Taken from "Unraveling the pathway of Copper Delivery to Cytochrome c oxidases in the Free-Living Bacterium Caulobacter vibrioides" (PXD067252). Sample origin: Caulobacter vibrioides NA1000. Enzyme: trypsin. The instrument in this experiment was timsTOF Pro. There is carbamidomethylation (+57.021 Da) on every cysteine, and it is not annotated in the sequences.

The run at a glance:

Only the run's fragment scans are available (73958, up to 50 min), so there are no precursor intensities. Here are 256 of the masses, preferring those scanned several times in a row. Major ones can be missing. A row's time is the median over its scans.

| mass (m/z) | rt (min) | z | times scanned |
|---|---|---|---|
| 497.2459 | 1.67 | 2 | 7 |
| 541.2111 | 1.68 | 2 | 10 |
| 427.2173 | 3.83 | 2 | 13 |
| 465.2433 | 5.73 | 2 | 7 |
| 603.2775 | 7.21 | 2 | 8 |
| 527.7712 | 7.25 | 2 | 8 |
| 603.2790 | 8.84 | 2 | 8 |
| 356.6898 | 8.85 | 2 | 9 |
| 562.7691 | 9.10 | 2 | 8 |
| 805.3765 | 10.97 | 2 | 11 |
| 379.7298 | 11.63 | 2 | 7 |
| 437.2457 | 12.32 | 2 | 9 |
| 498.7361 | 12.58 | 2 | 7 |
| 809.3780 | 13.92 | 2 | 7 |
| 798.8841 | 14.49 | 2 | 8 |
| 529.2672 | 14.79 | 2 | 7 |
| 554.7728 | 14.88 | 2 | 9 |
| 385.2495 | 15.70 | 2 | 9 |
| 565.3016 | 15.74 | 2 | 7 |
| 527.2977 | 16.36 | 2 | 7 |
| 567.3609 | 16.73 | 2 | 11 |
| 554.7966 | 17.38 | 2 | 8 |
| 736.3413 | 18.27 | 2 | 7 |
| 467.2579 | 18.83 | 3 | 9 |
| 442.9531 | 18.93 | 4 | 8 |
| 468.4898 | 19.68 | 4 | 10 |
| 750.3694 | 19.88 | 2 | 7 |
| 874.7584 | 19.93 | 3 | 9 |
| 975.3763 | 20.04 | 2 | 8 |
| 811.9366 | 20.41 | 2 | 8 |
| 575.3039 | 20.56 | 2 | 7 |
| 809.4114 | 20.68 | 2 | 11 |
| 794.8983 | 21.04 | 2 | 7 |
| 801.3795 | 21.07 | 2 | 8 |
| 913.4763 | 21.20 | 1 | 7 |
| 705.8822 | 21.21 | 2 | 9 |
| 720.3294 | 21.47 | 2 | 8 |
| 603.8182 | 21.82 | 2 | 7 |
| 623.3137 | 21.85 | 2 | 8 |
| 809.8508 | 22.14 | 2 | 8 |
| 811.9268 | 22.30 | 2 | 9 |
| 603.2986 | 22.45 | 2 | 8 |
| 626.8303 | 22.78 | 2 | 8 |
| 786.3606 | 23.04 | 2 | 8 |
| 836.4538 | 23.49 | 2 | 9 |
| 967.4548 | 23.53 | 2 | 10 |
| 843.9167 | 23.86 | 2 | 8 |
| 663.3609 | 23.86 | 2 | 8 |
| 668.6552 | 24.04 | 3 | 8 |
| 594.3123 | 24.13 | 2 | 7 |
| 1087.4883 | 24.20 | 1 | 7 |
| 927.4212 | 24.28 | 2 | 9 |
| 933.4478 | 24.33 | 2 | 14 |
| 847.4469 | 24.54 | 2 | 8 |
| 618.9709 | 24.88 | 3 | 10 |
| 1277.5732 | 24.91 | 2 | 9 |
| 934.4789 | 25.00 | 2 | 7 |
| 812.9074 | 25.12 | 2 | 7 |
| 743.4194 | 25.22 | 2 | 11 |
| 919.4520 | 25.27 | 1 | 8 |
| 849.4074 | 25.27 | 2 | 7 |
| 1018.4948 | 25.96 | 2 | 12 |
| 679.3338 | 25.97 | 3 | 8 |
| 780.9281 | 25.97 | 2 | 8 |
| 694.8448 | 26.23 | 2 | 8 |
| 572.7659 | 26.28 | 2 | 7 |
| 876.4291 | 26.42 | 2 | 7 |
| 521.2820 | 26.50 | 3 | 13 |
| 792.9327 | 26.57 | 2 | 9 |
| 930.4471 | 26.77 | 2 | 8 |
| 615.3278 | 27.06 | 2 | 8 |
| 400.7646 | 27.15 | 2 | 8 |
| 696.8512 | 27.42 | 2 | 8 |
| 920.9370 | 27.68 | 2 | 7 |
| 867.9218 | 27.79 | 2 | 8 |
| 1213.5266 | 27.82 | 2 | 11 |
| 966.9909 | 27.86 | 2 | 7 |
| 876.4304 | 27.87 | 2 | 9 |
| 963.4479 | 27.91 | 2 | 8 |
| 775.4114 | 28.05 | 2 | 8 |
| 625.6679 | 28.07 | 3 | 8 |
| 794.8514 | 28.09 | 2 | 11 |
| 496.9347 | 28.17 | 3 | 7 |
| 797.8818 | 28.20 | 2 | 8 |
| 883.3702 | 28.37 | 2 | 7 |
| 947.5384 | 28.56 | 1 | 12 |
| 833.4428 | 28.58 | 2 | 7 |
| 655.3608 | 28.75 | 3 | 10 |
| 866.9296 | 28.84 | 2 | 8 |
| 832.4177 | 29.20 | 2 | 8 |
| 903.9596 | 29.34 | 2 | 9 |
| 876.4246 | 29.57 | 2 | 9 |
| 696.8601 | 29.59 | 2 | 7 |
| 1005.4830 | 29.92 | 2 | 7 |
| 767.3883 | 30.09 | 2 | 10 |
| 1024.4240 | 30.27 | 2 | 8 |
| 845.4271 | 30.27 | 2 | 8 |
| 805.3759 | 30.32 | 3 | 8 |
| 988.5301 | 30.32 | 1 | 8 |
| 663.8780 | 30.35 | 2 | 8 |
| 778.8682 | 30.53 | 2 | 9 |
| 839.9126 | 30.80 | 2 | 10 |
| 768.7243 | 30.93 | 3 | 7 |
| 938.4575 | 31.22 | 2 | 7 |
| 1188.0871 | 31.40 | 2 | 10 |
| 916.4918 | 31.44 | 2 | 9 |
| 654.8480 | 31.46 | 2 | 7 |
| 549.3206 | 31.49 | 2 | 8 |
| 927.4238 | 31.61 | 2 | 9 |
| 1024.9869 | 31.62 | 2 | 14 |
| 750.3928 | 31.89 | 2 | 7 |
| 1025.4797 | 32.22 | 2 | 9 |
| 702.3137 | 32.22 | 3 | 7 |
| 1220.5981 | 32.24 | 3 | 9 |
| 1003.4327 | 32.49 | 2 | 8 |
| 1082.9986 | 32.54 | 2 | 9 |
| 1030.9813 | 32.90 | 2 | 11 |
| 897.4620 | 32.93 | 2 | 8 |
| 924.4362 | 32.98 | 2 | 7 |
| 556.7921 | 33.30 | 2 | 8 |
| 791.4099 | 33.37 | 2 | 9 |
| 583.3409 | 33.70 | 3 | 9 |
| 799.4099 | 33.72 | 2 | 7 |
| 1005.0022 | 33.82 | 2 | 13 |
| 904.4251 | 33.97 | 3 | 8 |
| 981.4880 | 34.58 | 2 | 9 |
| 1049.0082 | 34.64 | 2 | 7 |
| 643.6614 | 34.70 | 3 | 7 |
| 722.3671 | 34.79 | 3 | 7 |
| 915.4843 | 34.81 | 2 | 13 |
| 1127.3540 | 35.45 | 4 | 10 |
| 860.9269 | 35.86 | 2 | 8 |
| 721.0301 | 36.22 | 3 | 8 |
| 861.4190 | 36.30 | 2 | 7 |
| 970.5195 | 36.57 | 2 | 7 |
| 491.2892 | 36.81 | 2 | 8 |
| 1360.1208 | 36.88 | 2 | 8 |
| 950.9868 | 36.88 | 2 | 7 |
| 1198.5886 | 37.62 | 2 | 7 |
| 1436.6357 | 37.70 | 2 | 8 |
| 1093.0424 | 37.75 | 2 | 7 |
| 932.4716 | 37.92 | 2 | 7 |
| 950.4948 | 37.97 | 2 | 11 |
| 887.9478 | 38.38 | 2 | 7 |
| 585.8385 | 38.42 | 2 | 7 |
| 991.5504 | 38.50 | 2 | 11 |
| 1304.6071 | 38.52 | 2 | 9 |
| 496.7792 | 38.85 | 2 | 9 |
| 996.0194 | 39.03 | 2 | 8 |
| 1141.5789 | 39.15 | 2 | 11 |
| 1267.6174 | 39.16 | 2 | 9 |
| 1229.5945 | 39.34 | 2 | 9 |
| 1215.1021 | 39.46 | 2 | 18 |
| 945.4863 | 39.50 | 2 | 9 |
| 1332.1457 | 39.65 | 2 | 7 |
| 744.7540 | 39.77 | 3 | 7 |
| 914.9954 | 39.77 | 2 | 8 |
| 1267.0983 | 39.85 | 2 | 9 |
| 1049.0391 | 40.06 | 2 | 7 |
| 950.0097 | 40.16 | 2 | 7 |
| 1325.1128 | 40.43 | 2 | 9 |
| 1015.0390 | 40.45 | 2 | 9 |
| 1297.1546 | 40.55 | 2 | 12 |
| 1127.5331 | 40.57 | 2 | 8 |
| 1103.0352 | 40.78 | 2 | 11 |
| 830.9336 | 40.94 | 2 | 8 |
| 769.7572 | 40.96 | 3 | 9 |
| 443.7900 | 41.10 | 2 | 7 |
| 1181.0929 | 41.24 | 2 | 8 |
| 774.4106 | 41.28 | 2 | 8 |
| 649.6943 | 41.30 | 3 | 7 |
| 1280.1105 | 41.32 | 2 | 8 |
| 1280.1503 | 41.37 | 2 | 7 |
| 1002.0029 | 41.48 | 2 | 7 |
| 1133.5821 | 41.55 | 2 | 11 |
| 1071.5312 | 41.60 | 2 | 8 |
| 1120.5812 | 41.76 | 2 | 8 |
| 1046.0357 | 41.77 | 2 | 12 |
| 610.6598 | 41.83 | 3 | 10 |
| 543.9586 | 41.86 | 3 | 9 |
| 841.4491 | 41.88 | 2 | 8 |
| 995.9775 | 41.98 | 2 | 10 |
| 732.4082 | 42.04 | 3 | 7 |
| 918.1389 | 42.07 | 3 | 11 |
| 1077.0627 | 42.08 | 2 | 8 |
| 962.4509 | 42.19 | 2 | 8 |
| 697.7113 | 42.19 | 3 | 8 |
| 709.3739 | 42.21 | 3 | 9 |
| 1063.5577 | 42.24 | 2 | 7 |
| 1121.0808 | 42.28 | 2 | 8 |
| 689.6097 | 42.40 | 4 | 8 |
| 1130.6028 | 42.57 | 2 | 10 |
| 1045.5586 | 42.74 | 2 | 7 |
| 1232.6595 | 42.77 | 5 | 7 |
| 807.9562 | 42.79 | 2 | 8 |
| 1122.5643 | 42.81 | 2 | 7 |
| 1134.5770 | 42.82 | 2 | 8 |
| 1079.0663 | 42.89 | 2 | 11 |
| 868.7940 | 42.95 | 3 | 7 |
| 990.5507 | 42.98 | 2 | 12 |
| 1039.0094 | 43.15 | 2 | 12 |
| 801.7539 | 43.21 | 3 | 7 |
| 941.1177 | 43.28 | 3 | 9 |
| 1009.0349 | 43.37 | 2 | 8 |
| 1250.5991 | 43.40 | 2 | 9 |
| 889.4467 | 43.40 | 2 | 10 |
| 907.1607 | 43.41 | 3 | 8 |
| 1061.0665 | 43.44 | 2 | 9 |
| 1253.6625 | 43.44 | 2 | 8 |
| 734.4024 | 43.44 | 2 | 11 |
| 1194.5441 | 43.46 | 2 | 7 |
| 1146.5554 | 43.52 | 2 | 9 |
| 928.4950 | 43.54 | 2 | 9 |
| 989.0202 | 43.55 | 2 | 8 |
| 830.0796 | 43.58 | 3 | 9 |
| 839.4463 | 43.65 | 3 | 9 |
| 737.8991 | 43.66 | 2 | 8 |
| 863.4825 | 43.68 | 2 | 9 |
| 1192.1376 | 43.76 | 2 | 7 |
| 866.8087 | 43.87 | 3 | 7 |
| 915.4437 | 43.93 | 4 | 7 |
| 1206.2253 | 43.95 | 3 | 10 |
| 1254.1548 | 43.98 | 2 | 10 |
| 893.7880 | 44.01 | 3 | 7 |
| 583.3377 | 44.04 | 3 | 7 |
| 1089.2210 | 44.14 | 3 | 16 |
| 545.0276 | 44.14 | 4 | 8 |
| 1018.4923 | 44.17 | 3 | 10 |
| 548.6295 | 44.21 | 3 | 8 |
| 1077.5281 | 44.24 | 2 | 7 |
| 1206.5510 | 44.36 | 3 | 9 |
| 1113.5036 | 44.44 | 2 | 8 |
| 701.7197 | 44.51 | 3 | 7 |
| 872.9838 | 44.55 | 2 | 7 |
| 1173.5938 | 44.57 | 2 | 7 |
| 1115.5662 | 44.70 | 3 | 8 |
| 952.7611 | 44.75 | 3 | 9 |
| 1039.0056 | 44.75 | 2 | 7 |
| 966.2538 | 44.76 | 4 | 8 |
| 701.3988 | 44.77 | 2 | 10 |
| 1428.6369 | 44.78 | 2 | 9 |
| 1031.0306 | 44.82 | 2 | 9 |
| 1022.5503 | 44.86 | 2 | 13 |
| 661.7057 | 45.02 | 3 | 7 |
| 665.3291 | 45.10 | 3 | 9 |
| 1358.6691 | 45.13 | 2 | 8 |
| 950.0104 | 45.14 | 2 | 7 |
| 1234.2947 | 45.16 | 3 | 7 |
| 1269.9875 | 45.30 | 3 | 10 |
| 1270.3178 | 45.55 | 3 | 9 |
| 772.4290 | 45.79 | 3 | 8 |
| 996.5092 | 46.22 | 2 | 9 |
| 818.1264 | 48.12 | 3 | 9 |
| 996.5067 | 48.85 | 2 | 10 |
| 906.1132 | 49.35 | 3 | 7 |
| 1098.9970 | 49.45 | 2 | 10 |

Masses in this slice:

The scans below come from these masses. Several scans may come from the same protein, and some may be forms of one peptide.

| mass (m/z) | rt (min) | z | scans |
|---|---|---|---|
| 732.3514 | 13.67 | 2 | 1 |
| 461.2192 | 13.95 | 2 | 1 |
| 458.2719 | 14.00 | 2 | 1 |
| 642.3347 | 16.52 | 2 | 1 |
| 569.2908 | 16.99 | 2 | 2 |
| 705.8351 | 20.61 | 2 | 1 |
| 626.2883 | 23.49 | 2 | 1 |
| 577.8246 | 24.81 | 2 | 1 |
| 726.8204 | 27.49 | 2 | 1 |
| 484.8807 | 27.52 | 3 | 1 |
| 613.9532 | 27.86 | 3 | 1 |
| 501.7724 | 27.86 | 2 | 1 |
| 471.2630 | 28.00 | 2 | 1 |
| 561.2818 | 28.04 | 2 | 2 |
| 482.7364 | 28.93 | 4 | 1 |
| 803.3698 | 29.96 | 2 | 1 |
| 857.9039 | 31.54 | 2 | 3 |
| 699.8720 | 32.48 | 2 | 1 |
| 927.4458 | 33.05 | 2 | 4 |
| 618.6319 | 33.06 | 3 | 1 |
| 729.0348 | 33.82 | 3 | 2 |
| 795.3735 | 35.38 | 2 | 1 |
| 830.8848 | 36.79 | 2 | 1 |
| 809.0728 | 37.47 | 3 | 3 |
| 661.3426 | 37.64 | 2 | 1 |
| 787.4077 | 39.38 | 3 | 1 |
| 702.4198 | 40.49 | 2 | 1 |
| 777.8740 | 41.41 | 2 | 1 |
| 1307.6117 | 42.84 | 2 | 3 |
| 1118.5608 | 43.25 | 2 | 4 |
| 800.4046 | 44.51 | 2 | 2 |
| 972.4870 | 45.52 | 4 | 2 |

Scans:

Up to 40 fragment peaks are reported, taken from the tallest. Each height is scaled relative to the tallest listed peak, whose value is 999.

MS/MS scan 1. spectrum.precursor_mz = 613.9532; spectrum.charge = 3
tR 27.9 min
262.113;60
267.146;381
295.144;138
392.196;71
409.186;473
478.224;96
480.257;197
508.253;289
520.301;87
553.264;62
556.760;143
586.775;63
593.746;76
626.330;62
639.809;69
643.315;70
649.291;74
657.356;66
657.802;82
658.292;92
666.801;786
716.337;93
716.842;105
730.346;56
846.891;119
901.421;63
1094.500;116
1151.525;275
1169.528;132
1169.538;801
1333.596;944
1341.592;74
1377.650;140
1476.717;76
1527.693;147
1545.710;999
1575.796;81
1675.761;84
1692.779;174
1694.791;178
Matched peaks: 392.196 y4, 657.356 y6, 901.421 y8, 556.760 y10^2, 1169.538 y11, 666.801 y12^2, 716.337 y13^2, 1545.710 y14, 1692.779 y15, 846.891 y15^2, 295.144 b2, 409.186 b3, 508.253 b4, 1094.500 y10-H2O, 1151.525 y11-H2O, 657.802 y12-H2O^2, 658.292 y12-NH3^2, 1527.693 y14-H2O, 267.146 a2, 480.257 a4, 716.842 y13^2+i
Rank 1: FFNVYGPNEDHKGGMK
Confidence in the match: confident
Could also be: none close
Protein: ADP-L-glycero-D-manno-heptose-6-epimerase (hldD, A0A0H3C831)

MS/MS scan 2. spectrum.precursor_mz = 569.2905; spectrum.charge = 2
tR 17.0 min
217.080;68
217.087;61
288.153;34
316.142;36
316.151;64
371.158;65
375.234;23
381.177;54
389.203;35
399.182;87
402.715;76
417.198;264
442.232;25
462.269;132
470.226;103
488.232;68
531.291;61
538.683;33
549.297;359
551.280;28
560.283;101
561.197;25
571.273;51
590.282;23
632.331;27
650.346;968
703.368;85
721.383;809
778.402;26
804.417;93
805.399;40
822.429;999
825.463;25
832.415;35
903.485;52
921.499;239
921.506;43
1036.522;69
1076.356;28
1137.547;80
Matched peaks: 375.234 y3, 462.269 y4, 549.297 y5, 650.346 y6, 721.383 y7, 822.429 y8, 921.499 y9, 1036.522 y10, 217.080 b2, 316.151 b3, 417.198 b4, 488.232 b5, 531.291 y5-H2O, 632.331 y6-H2O, 703.368 y7-H2O, 804.417 y8-H2O, 805.399 y8-NH3, 402.715 y8-H2O^2, 903.485 y9-H2O, 399.182 b4-H2O, 470.226 b5-H2O, 571.273 b6-H2O, 288.153 a3, 389.203 a4, 560.283 p-H2O^2
Rank 1: TDVTATSSTVR
Confidence in the match: confident
Could also be: none close
Protein: Long-chain fatty acid transport protein (CCNA_02179, A0A0H3CA13)

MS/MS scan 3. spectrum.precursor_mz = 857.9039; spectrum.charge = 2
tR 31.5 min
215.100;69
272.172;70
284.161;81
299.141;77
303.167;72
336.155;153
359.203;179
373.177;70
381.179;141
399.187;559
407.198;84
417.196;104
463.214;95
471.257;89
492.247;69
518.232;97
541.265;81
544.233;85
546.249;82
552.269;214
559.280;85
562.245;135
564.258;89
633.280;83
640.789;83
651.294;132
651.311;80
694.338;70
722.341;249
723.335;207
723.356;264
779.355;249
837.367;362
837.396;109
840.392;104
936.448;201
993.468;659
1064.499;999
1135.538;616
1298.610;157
Matched peaks: 272.172 y2, 359.203 y3, 559.280 y5, 837.367 y7, 936.448 y8, 1064.499 y10, 1135.538 y11, 1298.610 y12, 215.100 b2, 417.196 b4, 651.294 b6, 722.341 b7, 779.355 b8, 993.468 b10, 541.265 y5-H2O, 640.789 y12-H2O^2, 399.187 b4-H2O, 562.245 b5-H2O, 633.280 b6-H2O, 694.338 a7, 336.155 TYA internal
Rank 1: DVTTYAAGVDYQ(deam)ASPR
Confidence in the match: fairly confident
Could also be: none close
Protein: Long-chain fatty acid transport protein (CCNA_02179, A0A0H3CA13)

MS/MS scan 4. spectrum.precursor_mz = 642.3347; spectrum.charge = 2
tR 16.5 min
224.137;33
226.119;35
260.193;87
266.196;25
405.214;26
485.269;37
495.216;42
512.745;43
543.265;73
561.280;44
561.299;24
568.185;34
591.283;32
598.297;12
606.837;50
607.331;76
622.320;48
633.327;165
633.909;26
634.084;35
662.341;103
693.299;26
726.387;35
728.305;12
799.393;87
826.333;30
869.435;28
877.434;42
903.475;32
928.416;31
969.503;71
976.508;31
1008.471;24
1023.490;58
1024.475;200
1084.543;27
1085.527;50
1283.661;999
Matched peaks: 260.193 y2, 561.280 y5, 662.341 y6, 799.393 y7, 969.503 y9, 1084.543 y10, 485.269 b5, 622.320 b6, 1024.475 b10, 512.745 b10^2, 598.297 y11-NH3^2, 633.327 p-H2O^2, 1283.661 p
Rank 1: AKDGLHTADDLK
Confidence in the match: confident
Could also be: none close
Protein: Endonuclease (CCNA_00579, A0A0H3C426)

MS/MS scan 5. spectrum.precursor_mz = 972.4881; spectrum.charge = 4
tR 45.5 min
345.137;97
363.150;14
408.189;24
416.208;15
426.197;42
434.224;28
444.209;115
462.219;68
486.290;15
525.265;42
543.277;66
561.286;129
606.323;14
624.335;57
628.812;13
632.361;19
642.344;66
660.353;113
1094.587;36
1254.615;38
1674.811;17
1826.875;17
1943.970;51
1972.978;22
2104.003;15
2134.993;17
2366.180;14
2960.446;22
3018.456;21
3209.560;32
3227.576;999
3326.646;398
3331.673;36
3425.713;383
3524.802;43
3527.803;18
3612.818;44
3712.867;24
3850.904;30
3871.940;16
Matched peaks: 434.224 y4, 1094.587 y10, 1254.615 y11, 1826.875 y16, 3227.576 y30, 3326.646 y31, 3425.713 y32, 3524.802 y33, 3712.867 y35, 363.150 b4, 462.219 b5, 561.286 b6, 660.353 b7, 3209.560 y30-H2O, 345.137 b4-H2O, 444.209 b5-H2O, 543.277 b6-H2O, 642.344 b7-H2O, 632.361 a7, 1943.970 p^2
Rank 1: SSTSVVVPIGSNEQHGPTGLLGTDWLCPEIIAHEASK
Confidence in the match: fairly confident
Could also be: none close
Protein: Creatinine amidohydrolase family protein (CCNA_03693, A0A0H3CFN8)

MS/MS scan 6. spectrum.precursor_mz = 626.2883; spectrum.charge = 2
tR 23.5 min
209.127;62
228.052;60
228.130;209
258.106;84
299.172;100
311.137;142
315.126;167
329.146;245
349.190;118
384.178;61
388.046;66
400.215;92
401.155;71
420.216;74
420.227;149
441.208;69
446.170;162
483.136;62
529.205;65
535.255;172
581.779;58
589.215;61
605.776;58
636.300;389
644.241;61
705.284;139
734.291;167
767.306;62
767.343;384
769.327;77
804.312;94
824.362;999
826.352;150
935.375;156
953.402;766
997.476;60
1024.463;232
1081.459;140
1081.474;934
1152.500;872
Matched peaks: 349.190 y3, 420.227 y4, 535.255 y5, 636.300 y6, 767.343 y7, 384.178 y7^2, 824.362 y8, 953.402 y9, 1081.459 y11, 1152.500 y12, 228.130 b3, 299.172 b4, 258.106 GAE internal, 329.146 AGAE internal
Rank 1: VAGAEGMTDAAMK
Confidence in the match: confident
Could also be: none close
Protein: Alpha-glucosidase (CCNA_00838, A0A0H3C6M8)

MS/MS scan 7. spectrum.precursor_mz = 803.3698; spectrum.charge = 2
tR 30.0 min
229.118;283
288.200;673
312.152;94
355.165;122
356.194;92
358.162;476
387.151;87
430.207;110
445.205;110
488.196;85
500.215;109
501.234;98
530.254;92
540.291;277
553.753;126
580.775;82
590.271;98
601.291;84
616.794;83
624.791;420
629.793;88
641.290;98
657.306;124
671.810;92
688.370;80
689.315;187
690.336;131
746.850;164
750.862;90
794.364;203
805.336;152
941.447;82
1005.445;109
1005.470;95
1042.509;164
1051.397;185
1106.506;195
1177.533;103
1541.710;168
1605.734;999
Matched peaks: 288.200 y2, 540.291 y4, 1005.445 y8, 1106.506 y9, 553.753 y9^2, 1177.533 y10, 624.791 y11^2, 689.315 y12^2, 229.118 b2, 358.162 b3, 601.291 b6, 805.336 b8, 1042.509 y9-CH4SO, 794.364 p-H2O^2, 1605.734 p
Rank 1: DLEAATGM(ox)NFHDLR
Confidence in the match: confident
Could also be: none close
Protein: Endonuclease (CCNA_00579, A0A0H3C426)

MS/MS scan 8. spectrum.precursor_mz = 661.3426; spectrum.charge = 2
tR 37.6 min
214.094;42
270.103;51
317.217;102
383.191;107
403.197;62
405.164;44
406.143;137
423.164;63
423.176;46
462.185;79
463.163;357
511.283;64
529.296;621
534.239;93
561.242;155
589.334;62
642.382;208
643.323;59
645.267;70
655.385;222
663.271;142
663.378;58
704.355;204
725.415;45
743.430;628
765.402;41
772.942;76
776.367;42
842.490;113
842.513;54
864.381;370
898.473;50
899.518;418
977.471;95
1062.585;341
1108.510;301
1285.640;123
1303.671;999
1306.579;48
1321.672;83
Matched peaks: 317.217 y3, 529.296 y5, 642.382 y6, 743.430 y7, 842.490 y8, 899.518 y9, 1062.585 y10, 423.164 b3, 511.283 y5-H2O, 725.415 y7-H2O, 405.164 b3-H2O, 406.143 b3-NH3, 462.185 b4-H2O, 463.163 b4-NH3, 561.242 b5-H2O, 663.271 b6-NH3, 776.367 b7-NH3, 1321.672 p, 383.191 LPDG internal
Rank 1: QMYGVTLPDGLK
Confidence in the match: confident
Could also be: none close
Protein: Putative phosphoribosylaminoimidazole-succinocarboxamide synthase 2 (purC2, Q9A3G2)

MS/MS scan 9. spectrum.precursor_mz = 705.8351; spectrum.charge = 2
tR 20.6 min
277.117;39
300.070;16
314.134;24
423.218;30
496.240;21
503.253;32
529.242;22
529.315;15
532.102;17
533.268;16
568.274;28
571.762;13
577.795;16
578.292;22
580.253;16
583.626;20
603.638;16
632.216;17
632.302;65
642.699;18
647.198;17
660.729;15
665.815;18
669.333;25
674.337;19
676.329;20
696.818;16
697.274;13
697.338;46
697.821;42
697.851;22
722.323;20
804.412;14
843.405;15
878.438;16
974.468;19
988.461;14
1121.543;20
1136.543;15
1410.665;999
Matched peaks: 496.240 y4, 722.323 y6, 878.438 y7, 632.302 y11^2, 277.117 b2, 1410.665 p
Rank 1: FEAGQRPESFDK
Confidence in the match: fairly confident
Could also be: none close
Protein: Putative phosphoribosylaminoimidazole-succinocarboxamide synthase 2 (purC2, Q9A3G2)

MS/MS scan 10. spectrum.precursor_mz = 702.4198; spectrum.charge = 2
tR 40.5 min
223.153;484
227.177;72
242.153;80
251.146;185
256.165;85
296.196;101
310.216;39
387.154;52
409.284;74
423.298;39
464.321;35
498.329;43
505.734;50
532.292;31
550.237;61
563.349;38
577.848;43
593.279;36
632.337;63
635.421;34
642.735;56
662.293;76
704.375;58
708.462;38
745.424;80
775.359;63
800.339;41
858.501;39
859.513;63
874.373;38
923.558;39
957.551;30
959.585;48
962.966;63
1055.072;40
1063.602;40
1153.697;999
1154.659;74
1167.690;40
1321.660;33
Matched peaks: 632.337 y6, 745.424 y7, 858.501 y8, 1153.697 y11, 251.146 b2, 577.848 b11-H2O^2, 223.153 a2, 227.177 LI internal, 296.196 PVV internal, 409.284 IPVV internal
Rank 1: HIPVVLITALDGR
Confidence in the match: fairly confident
Could also be: none close
Protein: Response regulator PleD (pleD, B8GZM2)

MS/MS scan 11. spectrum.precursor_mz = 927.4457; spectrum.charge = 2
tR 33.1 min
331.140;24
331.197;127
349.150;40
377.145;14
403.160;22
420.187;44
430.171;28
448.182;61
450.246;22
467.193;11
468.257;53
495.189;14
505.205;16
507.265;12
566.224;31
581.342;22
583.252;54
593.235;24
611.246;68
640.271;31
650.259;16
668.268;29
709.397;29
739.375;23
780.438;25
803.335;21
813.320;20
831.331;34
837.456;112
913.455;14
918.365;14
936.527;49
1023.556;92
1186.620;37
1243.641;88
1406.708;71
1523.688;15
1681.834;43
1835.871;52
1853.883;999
Matched peaks: 331.197 y3, 468.257 y4, 581.342 y5, 709.397 y6, 780.438 y7, 837.456 y8, 936.527 y9, 1023.556 y10, 1186.620 y11, 1243.641 y12, 1406.708 y13, 739.375 y14^2, 1681.834 y16, 377.145 b4, 448.182 b5, 611.246 b6, 668.268 b7, 831.331 b8, 918.365 b9, 1523.688 b15, 450.246 y4-H2O, 430.171 b5-H2O, 593.235 b6-H2O, 650.259 b7-H2O, 813.320 b8-H2O, 349.150 a4, 420.187 a5, 583.252 a6, 640.271 a7, 803.335 a8, 1853.883 p
Rank 1: GDGFAYGYSVGAQLHPSK
Confidence in the match: confident
Could also be: none close
Protein: Long-chain fatty acid transport protein (CCNA_02179, A0A0H3CA13)

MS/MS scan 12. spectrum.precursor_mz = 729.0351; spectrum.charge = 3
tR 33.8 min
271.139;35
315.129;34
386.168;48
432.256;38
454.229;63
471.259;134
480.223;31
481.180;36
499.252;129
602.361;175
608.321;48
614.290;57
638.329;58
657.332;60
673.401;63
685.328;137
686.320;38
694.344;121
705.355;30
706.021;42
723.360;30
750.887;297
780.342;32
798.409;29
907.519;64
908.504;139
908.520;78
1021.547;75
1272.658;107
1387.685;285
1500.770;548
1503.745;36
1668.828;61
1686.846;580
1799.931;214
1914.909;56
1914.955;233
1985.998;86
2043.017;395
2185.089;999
Matched peaks: 432.256 y4, 602.361 y6, 673.401 y7, 907.519 y9, 1021.547 y10, 608.321 y12^2, 1272.658 y13, 1387.685 y14, 694.344 y14^2, 1500.770 y15, 750.887 y15^2, 1686.846 y16, 1799.931 y17, 1914.955 y18, 1985.998 y19, 2043.017 y20, 705.355 y21^3, 271.139 b4, 386.168 b5, 499.252 b6, 685.328 b7, 798.409 b8, 1668.828 y16-H2O, 471.259 a6, 657.332 a7, 723.360 p-NH3^3, 2185.089 p, 315.129 AGAD internal
Rank 1: AAGADLWLDGGHNPHAGLAVSR
Confidence in the match: confident
Could also be: none close
Protein: Dihydrofolate synthase/folylpolyglutamate synthase (CCNA_03655, A0A0H3CDY1)

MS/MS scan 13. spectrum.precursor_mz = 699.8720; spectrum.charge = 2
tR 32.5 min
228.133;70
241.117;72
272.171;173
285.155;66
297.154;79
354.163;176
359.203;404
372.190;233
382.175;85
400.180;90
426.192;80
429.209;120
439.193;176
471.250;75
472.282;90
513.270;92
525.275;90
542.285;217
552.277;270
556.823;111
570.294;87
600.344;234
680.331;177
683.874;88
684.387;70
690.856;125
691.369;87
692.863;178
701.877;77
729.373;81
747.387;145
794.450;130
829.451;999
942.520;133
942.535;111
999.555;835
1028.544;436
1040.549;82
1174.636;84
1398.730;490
Matched peaks: 272.171 y2, 359.203 y3, 472.282 y4, 600.344 y5, 829.451 y7, 942.535 y8, 999.555 y9, 556.823 y10^2, 400.180 b5, 382.175 b5-H2O, 439.193 b6-H2O, 552.277 b7-H2O, 680.331 b8-H2O, 1398.730 p, 228.133 GGL internal, 285.155 GGLG internal
Rank 1: GDGGLGLQTQLSPR
Confidence in the match: confident
Could also be: none close
Protein: Alpha-glucosidase (CCNA_00838, A0A0H3C6M8)

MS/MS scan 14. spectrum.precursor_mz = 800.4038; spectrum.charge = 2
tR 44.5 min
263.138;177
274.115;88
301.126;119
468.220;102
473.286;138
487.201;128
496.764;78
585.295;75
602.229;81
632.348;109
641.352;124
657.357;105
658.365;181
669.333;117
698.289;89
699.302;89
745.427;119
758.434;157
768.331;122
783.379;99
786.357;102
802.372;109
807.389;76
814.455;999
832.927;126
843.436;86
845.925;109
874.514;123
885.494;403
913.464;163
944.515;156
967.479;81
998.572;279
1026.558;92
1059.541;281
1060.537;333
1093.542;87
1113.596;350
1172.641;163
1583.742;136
Matched peaks: 473.286 y4, 658.365 y6, 814.455 y8, 885.494 y9, 998.572 y10, 1113.596 y11, 301.126 b2, 487.201 b3, 602.229 b4, 786.357 b6, 698.289 b5-NH3
Rank 1: NWWDLAGVNALANR
Confidence in the match: confident
Could also be: none close
Protein: Creatinine amidohydrolase family protein (CCNA_03693, A0A0H3CFN8)

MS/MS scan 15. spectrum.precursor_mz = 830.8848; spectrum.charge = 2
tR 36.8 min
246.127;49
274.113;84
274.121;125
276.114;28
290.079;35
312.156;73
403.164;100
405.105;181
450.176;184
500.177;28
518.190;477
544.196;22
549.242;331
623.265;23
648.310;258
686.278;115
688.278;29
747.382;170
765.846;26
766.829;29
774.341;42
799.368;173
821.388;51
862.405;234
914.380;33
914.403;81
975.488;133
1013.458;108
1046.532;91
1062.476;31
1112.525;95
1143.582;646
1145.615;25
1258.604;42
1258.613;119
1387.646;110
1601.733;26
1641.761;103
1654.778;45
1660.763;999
Matched peaks: 450.176 y3, 549.242 y4, 648.310 y5, 747.382 y6, 862.405 y7, 975.488 y8, 1046.532 y9, 1143.582 y10, 1258.613 y11, 1387.646 y12, 774.341 y13^2, 274.121 b2, 403.164 b3, 518.190 b4, 686.278 b6, 799.368 b7, 1013.458 b9, 1112.525 b10, 500.177 b4-H2O, 246.127 a2, 1660.763 p, 290.079 CE internal, 405.105 CED internal
Rank 1: LCEDPALDVVVCDR
Confidence in the match: confident
Could also be: none close
Protein: ADP-L-glycero-D-manno-heptose-6-epimerase (hldD, A0A0H3C831)

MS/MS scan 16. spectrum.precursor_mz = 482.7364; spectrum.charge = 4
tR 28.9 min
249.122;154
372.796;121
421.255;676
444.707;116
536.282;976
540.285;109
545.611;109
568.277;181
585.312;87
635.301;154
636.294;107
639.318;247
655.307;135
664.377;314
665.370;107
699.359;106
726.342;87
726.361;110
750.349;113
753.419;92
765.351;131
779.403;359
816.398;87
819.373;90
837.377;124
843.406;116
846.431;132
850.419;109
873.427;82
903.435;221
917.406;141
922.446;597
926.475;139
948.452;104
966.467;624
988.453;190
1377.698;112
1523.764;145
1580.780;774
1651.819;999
Matched peaks: 421.255 y3, 536.282 y4, 664.377 y5, 779.403 y6, 926.475 y7, 1523.764 y12, 1580.780 y13, 1651.819 y14, 1377.698 y11-H2O, 249.122 a2
Rank 1: FEAGQRPESFDKDFVR
Confidence in the match: confident
Could also be: none close
Protein: Putative phosphoribosylaminoimidazole-succinocarboxamide synthase 2 (purC2, Q9A3G2)

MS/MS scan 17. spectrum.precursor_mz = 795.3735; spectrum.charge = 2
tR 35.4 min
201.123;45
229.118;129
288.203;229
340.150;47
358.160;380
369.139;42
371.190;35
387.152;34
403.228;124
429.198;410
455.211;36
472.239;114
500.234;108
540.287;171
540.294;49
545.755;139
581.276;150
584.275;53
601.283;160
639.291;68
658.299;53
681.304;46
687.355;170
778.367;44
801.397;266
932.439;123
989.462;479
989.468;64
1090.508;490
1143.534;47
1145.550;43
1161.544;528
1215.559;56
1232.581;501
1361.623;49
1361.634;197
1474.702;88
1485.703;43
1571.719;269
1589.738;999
Against scan 7, the neutral mass is about 15.99 Da lighter. Recurring here: that scan's b2, b3, b6, y2 and y4. Shifted by that mass, divided by the ion's charge: that scan's y8 to 989.462, y9 to 1090.508, y9^2 to 545.755, y10 to 1161.544.
Matched peaks: 288.203 y2, 403.228 y3, 540.287 y4, 687.355 y5, 801.397 y6, 932.439 y7, 989.462 y8, 1090.508 y9, 545.755 y9^2, 1161.544 y10, 581.276 y10^2, 1232.581 y11, 1361.623 y12, 1474.702 y13, 229.118 b2, 358.160 b3, 429.198 b4, 500.234 b5, 601.283 b6, 658.299 b7, 1143.534 y10-H2O, 1215.559 y11-NH3, 340.150 b3-H2O, 201.123 a2, 472.239 a5, 1589.738 p
Rank 1: DLEAATGMNFHDLR
Confidence in the match: confident
Could also be: none close
Protein: Endonuclease (CCNA_00579, A0A0H3C426)

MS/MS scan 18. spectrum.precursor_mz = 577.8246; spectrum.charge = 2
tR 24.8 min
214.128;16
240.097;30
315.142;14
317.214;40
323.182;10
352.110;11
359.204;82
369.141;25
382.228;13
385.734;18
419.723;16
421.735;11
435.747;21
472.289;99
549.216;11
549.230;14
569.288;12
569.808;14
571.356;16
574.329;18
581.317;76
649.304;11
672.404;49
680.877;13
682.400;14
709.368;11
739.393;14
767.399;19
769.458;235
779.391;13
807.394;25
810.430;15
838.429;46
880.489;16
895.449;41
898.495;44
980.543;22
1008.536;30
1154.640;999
Matched peaks: 317.214 y3, 574.329 y5, 435.747 y8^2, 214.128 b2, 581.317 b6, 767.399 b7, 838.429 b8, 419.723 b8^2, 895.449 b9, 1008.536 b10, 739.393 a7, 810.430 a8, 980.543 a10, 1154.640 p
Rank 1: GRAPAQWAGLK
Confidence in the match: fairly confident
Could also be: none close
Protein: ADP-L-glycero-D-manno-heptose-6-epimerase (hldD, A0A0H3C831)
Likely co-fragmented peptide: EQEPTVLPSR [z=2] - 359.204 y3, 472.289 y4, 571.356 y5, 672.404 y6, 769.458 y7, 898.495 y8

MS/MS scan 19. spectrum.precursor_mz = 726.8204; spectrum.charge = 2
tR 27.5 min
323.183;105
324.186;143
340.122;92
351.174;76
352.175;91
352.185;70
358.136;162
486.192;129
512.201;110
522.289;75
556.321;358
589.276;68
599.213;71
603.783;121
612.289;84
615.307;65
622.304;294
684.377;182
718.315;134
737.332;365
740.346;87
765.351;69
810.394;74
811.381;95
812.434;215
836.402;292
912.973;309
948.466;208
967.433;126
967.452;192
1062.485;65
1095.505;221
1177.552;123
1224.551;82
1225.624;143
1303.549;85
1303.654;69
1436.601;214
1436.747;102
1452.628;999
Matched peaks: 622.304 y4, 737.332 y5, 836.402 y6, 967.452 y7, 1095.505 y8, 612.289 y9^2, 358.136 b3, 486.192 b4, 603.783 y9-NH3^2, 340.122 b3-H2O, 599.213 b5-H2O, 718.315 p-NH3^2, 1452.628 p
Rank 1: NDQQMVDFYHR
Confidence in the match: confident
Could also be: none close
Protein: Alpha-glucosidase (CCNA_00838, A0A0H3C6M8)

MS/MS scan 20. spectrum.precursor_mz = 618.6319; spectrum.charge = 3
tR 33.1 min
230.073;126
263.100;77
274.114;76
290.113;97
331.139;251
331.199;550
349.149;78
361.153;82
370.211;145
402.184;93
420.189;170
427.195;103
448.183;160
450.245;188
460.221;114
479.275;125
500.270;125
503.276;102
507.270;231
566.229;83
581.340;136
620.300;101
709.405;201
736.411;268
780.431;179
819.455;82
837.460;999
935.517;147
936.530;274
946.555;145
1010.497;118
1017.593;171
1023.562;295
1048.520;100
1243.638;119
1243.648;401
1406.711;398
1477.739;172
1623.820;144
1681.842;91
The same neutral mass as scan 11, at another charge and at about the same time. Recurring here: scan 11's y6, y7, y8, y9, y10, y12, y13 and y16.
Matched peaks: 331.199 y3, 581.340 y5, 709.405 y6, 780.431 y7, 837.460 y8, 936.530 y9, 1023.562 y10, 1243.638 y12, 1406.711 y13, 1477.739 y14, 1681.842 y16, 448.183 b5, 450.245 y4-H2O, 819.455 y8-H2O, 503.276 y10-H2O^2, 420.189 a5, 370.211 GAQL internal
Rank 1: GDGFAYGYSVGAQLHPSK
Confidence in the match: confident
Could also be: none close
Protein: Long-chain fatty acid transport protein (CCNA_02179, A0A0H3CA13)

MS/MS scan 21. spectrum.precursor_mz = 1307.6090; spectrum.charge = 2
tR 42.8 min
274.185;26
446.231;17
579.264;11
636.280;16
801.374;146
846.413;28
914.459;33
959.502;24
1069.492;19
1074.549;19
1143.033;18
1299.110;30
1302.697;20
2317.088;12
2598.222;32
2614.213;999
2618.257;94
Matched peaks: 274.185 y2, 446.231 y4, 801.374 y7, 914.459 y8, 579.264 b5, 636.280 b6, 846.413 b8, 959.502 b9, 1299.110 p-NH3^2, 2614.213 p
Rank 1: ACVFTGPILNGDYEYLPEEGDVR
Confidence in the match: fairly confident
Could also be: none close
Protein: Endonuclease (CCNA_00579, A0A0H3C426)

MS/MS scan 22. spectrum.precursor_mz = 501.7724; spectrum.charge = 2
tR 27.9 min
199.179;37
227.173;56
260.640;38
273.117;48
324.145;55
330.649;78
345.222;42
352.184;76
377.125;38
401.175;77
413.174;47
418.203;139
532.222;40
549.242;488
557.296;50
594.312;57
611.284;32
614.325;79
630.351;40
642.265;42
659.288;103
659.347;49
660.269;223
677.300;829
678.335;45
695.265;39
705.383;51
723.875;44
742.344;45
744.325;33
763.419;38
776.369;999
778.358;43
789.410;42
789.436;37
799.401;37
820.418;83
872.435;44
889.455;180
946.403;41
Matched peaks: 418.203 y3, 549.242 y4, 677.300 y5, 776.369 y6, 889.455 y7, 227.173 b2, 273.117 y2-NH3, 401.175 y3-NH3, 659.288 y5-H2O, 660.269 y5-NH3, 199.179 a2
Rank 1: LLVQMQDR
Confidence in the match: confident
Could also be: none close
Protein: Dihydrofolate synthase/folylpolyglutamate synthase (CCNA_03655, A0A0H3CDY1)

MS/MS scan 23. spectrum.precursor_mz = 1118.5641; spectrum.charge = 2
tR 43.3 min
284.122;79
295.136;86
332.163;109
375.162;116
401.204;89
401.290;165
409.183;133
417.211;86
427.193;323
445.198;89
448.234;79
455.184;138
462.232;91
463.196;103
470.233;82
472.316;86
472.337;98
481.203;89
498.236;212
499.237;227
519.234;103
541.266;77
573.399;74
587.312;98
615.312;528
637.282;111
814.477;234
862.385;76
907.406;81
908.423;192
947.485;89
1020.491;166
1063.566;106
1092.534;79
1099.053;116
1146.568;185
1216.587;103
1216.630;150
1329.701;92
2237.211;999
Matched peaks: 401.290 y3, 472.316 y4, 814.477 y8, 1216.630 y12, 1329.701 y13, 445.198 b5, 615.312 b7, 907.406 b9, 1020.491 b10, 427.193 b5-H2O, 498.236 b6-H2O, 417.211 a5, 587.312 a7, 401.204 TAVE internal
Rank 1: NASATAVEYLADDTGADVALLR
Confidence in the match: fairly confident
Could also be: none close
Protein: Endonuclease (CCNA_00579, A0A0H3C426)

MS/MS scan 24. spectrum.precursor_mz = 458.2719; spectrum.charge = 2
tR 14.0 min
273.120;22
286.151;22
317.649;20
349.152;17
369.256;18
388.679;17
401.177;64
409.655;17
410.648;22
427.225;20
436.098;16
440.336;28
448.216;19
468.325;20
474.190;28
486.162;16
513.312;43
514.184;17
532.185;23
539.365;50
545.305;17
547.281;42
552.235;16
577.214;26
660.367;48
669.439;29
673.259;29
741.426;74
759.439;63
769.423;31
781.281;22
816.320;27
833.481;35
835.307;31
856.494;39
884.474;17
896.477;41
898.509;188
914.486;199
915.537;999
Matched peaks: 448.216 y4, 547.281 y5, 660.367 y6, 759.439 y7, 369.256 b3, 468.325 b4, 539.365 b5, 741.426 b7, 273.120 y2-NH3, 440.336 a4, 915.537 p
Rank 1: RVIVASDR
Confidence in the match: fairly confident
Could also be: none close
Protein: Putative phosphoribosylaminoimidazole-succinocarboxamide synthase 2 (purC2, Q9A3G2)

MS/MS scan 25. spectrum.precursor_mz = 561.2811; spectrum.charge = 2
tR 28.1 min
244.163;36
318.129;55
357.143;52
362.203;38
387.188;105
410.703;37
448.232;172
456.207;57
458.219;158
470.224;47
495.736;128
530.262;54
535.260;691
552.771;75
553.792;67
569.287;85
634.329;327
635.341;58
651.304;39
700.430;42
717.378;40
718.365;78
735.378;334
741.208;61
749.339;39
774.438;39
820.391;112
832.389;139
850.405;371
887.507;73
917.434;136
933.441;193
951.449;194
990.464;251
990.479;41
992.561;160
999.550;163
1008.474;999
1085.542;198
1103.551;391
Matched peaks: 448.232 y3, 535.260 y4, 634.329 y5, 735.378 y6, 850.405 y7, 951.449 y8, 1008.474 y9, 387.188 b4, 832.389 y7-H2O, 933.441 y8-H2O, 990.464 y9-H2O, 495.736 y9-H2O^2, 470.224 b5-H2O, 569.287 b6-H2O, 244.163 a3, 552.771 p-NH3^2, 318.129 TDT internal
Rank 1: IGTDTVSSWR
Confidence in the match: confident
Could also be: none close
Protein: Alpha-glucosidase (CCNA_00838, A0A0H3C6M8)

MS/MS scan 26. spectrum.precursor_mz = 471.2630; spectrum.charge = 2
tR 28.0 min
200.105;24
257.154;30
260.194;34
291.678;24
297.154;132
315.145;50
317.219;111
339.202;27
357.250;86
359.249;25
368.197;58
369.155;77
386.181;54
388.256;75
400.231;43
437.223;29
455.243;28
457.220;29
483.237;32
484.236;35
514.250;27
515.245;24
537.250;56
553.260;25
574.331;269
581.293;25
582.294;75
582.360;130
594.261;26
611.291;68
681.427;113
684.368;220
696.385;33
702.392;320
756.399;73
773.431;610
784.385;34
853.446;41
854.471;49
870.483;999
Relative to scan 18, this peptide measures about 213.12 Da lighter. The peaks in common include scan 18's y3 and y5. Moved by the same mass: that scan's b6 to 368.197 (b4 here).
Matched peaks: 260.194 y2, 317.219 y3, 388.256 y4, 574.331 y5, 702.392 y6, 773.431 y7, 870.483 y8, 368.197 b4, 756.399 y7-NH3, 853.446 y8-NH3, 537.250 b5-NH3, 200.105 AQ internal, 297.154 PAQ internal, 315.145 QW internal, 386.181 AQW internal, 457.220 AQWA internal, 483.237 PAQW internal, 611.291 PAQWAG internal
Rank 1: APAQWAGLK
Confidence in the match: confident
Could also be: none close
Protein: ADP-L-glycero-D-manno-heptose-6-epimerase (hldD, A0A0H3C831)

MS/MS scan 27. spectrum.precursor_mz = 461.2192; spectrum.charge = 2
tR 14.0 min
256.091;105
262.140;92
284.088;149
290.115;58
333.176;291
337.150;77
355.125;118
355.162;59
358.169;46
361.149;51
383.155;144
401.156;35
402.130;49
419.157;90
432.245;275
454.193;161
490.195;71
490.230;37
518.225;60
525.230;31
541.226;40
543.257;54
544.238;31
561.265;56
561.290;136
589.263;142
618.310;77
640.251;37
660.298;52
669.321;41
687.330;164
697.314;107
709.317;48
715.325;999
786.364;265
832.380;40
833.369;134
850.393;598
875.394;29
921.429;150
Matched peaks: 262.140 y2, 333.176 y3, 432.245 y4, 561.290 y5, 618.310 y6, 687.330 y7, 850.393 y8, 361.149 b4, 490.195 b5, 589.263 b6, 660.298 b7, 669.321 y7-H2O, 832.380 y8-H2O, 833.369 y8-NH3, 561.265 a6, 921.429 p, 256.091 S(-h2o)GE internal, 290.115 YS(-h2o)G internal, 355.162 S(-h2o)GEV internal, 419.157 YS(-h2o)GE internal
Rank 1: AYS(-h2o)GEVADK
Confidence in the match: fairly confident
Could also be: none close
Protein: Long-chain fatty acid transport protein (CCNA_02179, A0A0H3CA13)

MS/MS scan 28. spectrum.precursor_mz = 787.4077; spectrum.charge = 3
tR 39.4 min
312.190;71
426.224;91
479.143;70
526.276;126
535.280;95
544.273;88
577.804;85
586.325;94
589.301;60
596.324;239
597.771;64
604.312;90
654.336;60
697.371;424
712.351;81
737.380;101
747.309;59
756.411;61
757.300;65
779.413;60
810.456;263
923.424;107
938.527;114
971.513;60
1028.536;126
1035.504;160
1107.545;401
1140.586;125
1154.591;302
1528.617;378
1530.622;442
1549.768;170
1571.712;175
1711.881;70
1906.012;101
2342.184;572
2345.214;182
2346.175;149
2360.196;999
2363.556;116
Matched peaks: 426.224 y3, 596.324 y5, 697.371 y6, 810.456 y7, 938.527 y8, 1154.591 y10, 577.804 y10^2, 923.424 b8, 1107.545 b10, 654.336 b12^2, 1549.768 y14-NH3, 2360.196 p
Rank 1: NNLDHSLELAVTDQLTGLHNR
Confidence in the match: fairly confident
Could also be: none close
Protein: Response regulator PleD (pleD, B8GZM2)

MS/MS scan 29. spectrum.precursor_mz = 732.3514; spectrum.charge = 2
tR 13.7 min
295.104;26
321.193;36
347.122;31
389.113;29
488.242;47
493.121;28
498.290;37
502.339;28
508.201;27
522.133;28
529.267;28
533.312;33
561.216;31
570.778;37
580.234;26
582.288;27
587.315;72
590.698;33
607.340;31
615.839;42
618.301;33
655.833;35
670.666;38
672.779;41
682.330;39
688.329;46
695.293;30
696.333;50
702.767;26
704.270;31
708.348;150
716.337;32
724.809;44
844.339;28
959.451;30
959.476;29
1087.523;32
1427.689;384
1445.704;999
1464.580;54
Matched peaks: no assignments
Rank 1: unassigned

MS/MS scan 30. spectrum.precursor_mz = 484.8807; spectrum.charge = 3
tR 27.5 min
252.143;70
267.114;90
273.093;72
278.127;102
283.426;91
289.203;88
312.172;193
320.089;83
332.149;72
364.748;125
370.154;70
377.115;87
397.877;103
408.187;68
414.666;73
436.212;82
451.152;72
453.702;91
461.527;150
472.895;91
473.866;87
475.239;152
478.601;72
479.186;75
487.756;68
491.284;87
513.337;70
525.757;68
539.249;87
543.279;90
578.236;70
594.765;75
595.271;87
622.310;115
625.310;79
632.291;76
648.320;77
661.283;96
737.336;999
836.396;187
Same neutral mass as scan 19, at another charge and at about the same time. Shared peaks include that scan's y4, y5 and y6.
Matched peaks: 312.172 y2, 475.239 y3, 622.310 y4, 737.336 y5, 836.396 y6, 539.249 y8-H2O^2, 661.283 y10-NH3^2
Rank 1: NDQQMVDFYHR
Confidence in the match: confident
Could also be: none close
Protein: Alpha-glucosidase (CCNA_00838, A0A0H3C6M8)

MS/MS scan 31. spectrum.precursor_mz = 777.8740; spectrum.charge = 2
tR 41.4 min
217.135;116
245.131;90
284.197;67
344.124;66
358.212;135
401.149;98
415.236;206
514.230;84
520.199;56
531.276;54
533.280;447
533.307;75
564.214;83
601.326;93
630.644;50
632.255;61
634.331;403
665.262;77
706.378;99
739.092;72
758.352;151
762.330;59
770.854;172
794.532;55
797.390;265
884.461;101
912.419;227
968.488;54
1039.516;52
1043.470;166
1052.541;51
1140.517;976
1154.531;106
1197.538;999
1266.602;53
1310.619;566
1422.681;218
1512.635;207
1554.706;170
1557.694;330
Matched peaks: 533.280 y5, 634.331 y6, 797.390 y7, 912.419 y8, 1043.470 y9, 1140.517 y10, 1197.538 y11, 1310.619 y12, 245.131 b2, 358.212 b3, 415.236 b4, 758.352 b7, 217.135 a2, 284.197 LLG internal, 344.124 PMD internal, 401.149 GPMD internal
Rank 1: MLLGPMDYTPGGFR
Confidence in the match: confident
Could also be: none close
Protein: Alpha-glucosidase (CCNA_00838, A0A0H3C6M8)

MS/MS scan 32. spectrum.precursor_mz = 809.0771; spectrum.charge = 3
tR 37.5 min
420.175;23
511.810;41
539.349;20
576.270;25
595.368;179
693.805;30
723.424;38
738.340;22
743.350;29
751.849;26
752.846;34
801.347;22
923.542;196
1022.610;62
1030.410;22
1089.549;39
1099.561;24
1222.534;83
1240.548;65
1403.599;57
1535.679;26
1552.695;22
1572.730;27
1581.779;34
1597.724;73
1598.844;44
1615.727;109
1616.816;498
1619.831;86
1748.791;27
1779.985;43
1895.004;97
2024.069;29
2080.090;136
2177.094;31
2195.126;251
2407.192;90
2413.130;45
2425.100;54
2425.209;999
Matched peaks: 595.368 y5, 723.424 y6, 923.542 y8, 1022.610 y9, 511.810 y9^2, 1779.985 y16, 1895.004 y17, 2080.090 y19, 2195.126 y20, 1240.548 b12, 1403.599 b13, 751.849 b14^2, 2177.094 y20-H2O, 1089.549 y20-NH3^2, 1222.534 b12-H2O, 2425.209 p
Rank 1: TEDGQDTLHATAYVLSQGHLIR
Confidence in the match: fairly confident
Could also be: none close
Protein: Endonuclease (CCNA_00579, A0A0H3C426)

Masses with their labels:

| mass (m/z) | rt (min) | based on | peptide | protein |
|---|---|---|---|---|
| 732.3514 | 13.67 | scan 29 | no label | - |
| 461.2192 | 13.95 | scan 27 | AYS(-h2o)GEVADK | Long-chain fatty acid transport protein (A0A0H3CA13) |
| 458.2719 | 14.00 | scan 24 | RVIVASDR | purC2 |
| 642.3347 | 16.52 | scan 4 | AKDGLHTADDLK | Endonuclease (A0A0H3C426) |
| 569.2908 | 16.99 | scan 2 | TDVTATSSTVR | Long-chain fatty acid transport protein (A0A0H3CA13) |
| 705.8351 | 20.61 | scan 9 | FEAGQRPESFDK | purC2 |
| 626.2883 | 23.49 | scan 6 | VAGAEGMTDAAMK | Alpha-glucosidase (A0A0H3C6M8) |
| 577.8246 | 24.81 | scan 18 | GRAPAQWAGLK | hldD |
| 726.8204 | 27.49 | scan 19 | NDQQMVDFYHR | Alpha-glucosidase (A0A0H3C6M8) |
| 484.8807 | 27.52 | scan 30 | NDQQMVDFYHR | Alpha-glucosidase (A0A0H3C6M8) |
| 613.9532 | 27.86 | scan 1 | FFNVYGPNEDHKGGMK | hldD |
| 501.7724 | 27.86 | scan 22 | LLVQMQDR | Dihydrofolate synthase/folylpolyglutamate synthase (A0A0H3CDY1) |
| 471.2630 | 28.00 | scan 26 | APAQWAGLK | hldD |
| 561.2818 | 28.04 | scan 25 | IGTDTVSSWR | Alpha-glucosidase (A0A0H3C6M8) |
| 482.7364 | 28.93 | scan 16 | FEAGQRPESFDKDFVR | purC2 |
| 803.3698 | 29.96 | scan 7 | DLEAATGM(ox)NFHDLR | Endonuclease (A0A0H3C426) |
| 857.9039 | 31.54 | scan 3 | DVTTYAAGVDYQ(deam)ASPR | Long-chain fatty acid transport protein (A0A0H3CA13) |
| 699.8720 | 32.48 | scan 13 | GDGGLGLQTQLSPR | Alpha-glucosidase (A0A0H3C6M8) |
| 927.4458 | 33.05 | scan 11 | GDGFAYGYSVGAQLHPSK | Long-chain fatty acid transport protein (A0A0H3CA13) |
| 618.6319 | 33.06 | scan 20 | GDGFAYGYSVGAQLHPSK | Long-chain fatty acid transport protein (A0A0H3CA13) |
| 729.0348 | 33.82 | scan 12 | AAGADLWLDGGHNPHAGLAVSR | Dihydrofolate synthase/folylpolyglutamate synthase (A0A0H3CDY1) |
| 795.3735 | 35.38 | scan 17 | DLEAATGMNFHDLR | Endonuclease (A0A0H3C426) |
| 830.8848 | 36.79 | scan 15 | LCEDPALDVVVCDR | hldD |
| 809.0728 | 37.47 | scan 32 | TEDGQDTLHATAYVLSQGHLIR | Endonuclease (A0A0H3C426) |
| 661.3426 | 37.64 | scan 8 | QMYGVTLPDGLK | purC2 |
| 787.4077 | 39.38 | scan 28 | NNLDHSLELAVTDQLTGLHNR | pleD |
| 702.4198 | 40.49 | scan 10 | HIPVVLITALDGR | pleD |
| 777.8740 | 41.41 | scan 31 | MLLGPMDYTPGGFR | Alpha-glucosidase (A0A0H3C6M8) |
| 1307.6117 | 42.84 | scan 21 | ACVFTGPILNGDYEYLPEEGDVR | Endonuclease (A0A0H3C426) |
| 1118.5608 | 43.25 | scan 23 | NASATAVEYLADDTGADVALLR | Endonuclease (A0A0H3C426) |
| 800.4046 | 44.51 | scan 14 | NWWDLAGVNALANR | Creatinine amidohydrolase family protein (A0A0H3CFN8) |
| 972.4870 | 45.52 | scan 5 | SSTSVVVPIGSNEQHGPTGLLGTDWLCPEIIAHEASK | Creatinine amidohydrolase family protein (A0A0H3CFN8) |

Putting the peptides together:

- Scans 1, 15, 18 and 26: 4 peptides of ADP-L-glycero-D-manno-heptose-6-epimerase (hldD, A0A0H3C831). These scans cover residues 23-36 and 167-193 of its 333 residues.
- Scans 2, 3, 11, 20 and 27: 4 peptides of Long-chain fatty acid transport protein (CCNA_02179, A0A0H3CA13). These scans cover residues 41-49, 213-230, 325-340 and 402-412 of its 432 residues.
- Scans 4, 7, 17, 21, 23 and 32: 5 peptides of Endonuclease (CCNA_00579, A0A0H3C426). These scans cover residues 128-149, 289-300, 466-488, 503-524 and 553-566 of its 599 residues.
- Scans 5 and 14: 2 peptides of Creatinine amidohydrolase family protein (CCNA_03693, A0A0H3CFN8). These scans cover residues 17-53 and 145-158 of its 251 residues.
- Scans 6, 13, 19, 25, 30 and 31: 5 peptides of Alpha-glucosidase (CCNA_00838, A0A0H3C6M8). These scans cover residues 231-244, 256-265, 312-324, 419-429 and 490-503 of its 657 residues.
- Scans 8, 9, 16 and 24: 4 peptides of Putative phosphoribosylaminoimidazole-succinocarboxamide synthase 2 (purC2, Q9A3G2). These scans cover residues 36-43, 125-136 and 241-256 of its 320 residues.
- Scans 10 and 28: 2 peptides of Response regulator PleD (pleD, B8GZM2). These scans cover residues 76-88 and 280-300 of its 454 residues.
- Scans 12 and 22: 2 peptides of Dihydrofolate synthase/folylpolyglutamate synthase (CCNA_03655, A0A0H3CDY1). These scans cover residues 234-241 and 306-327 of its 437 residues.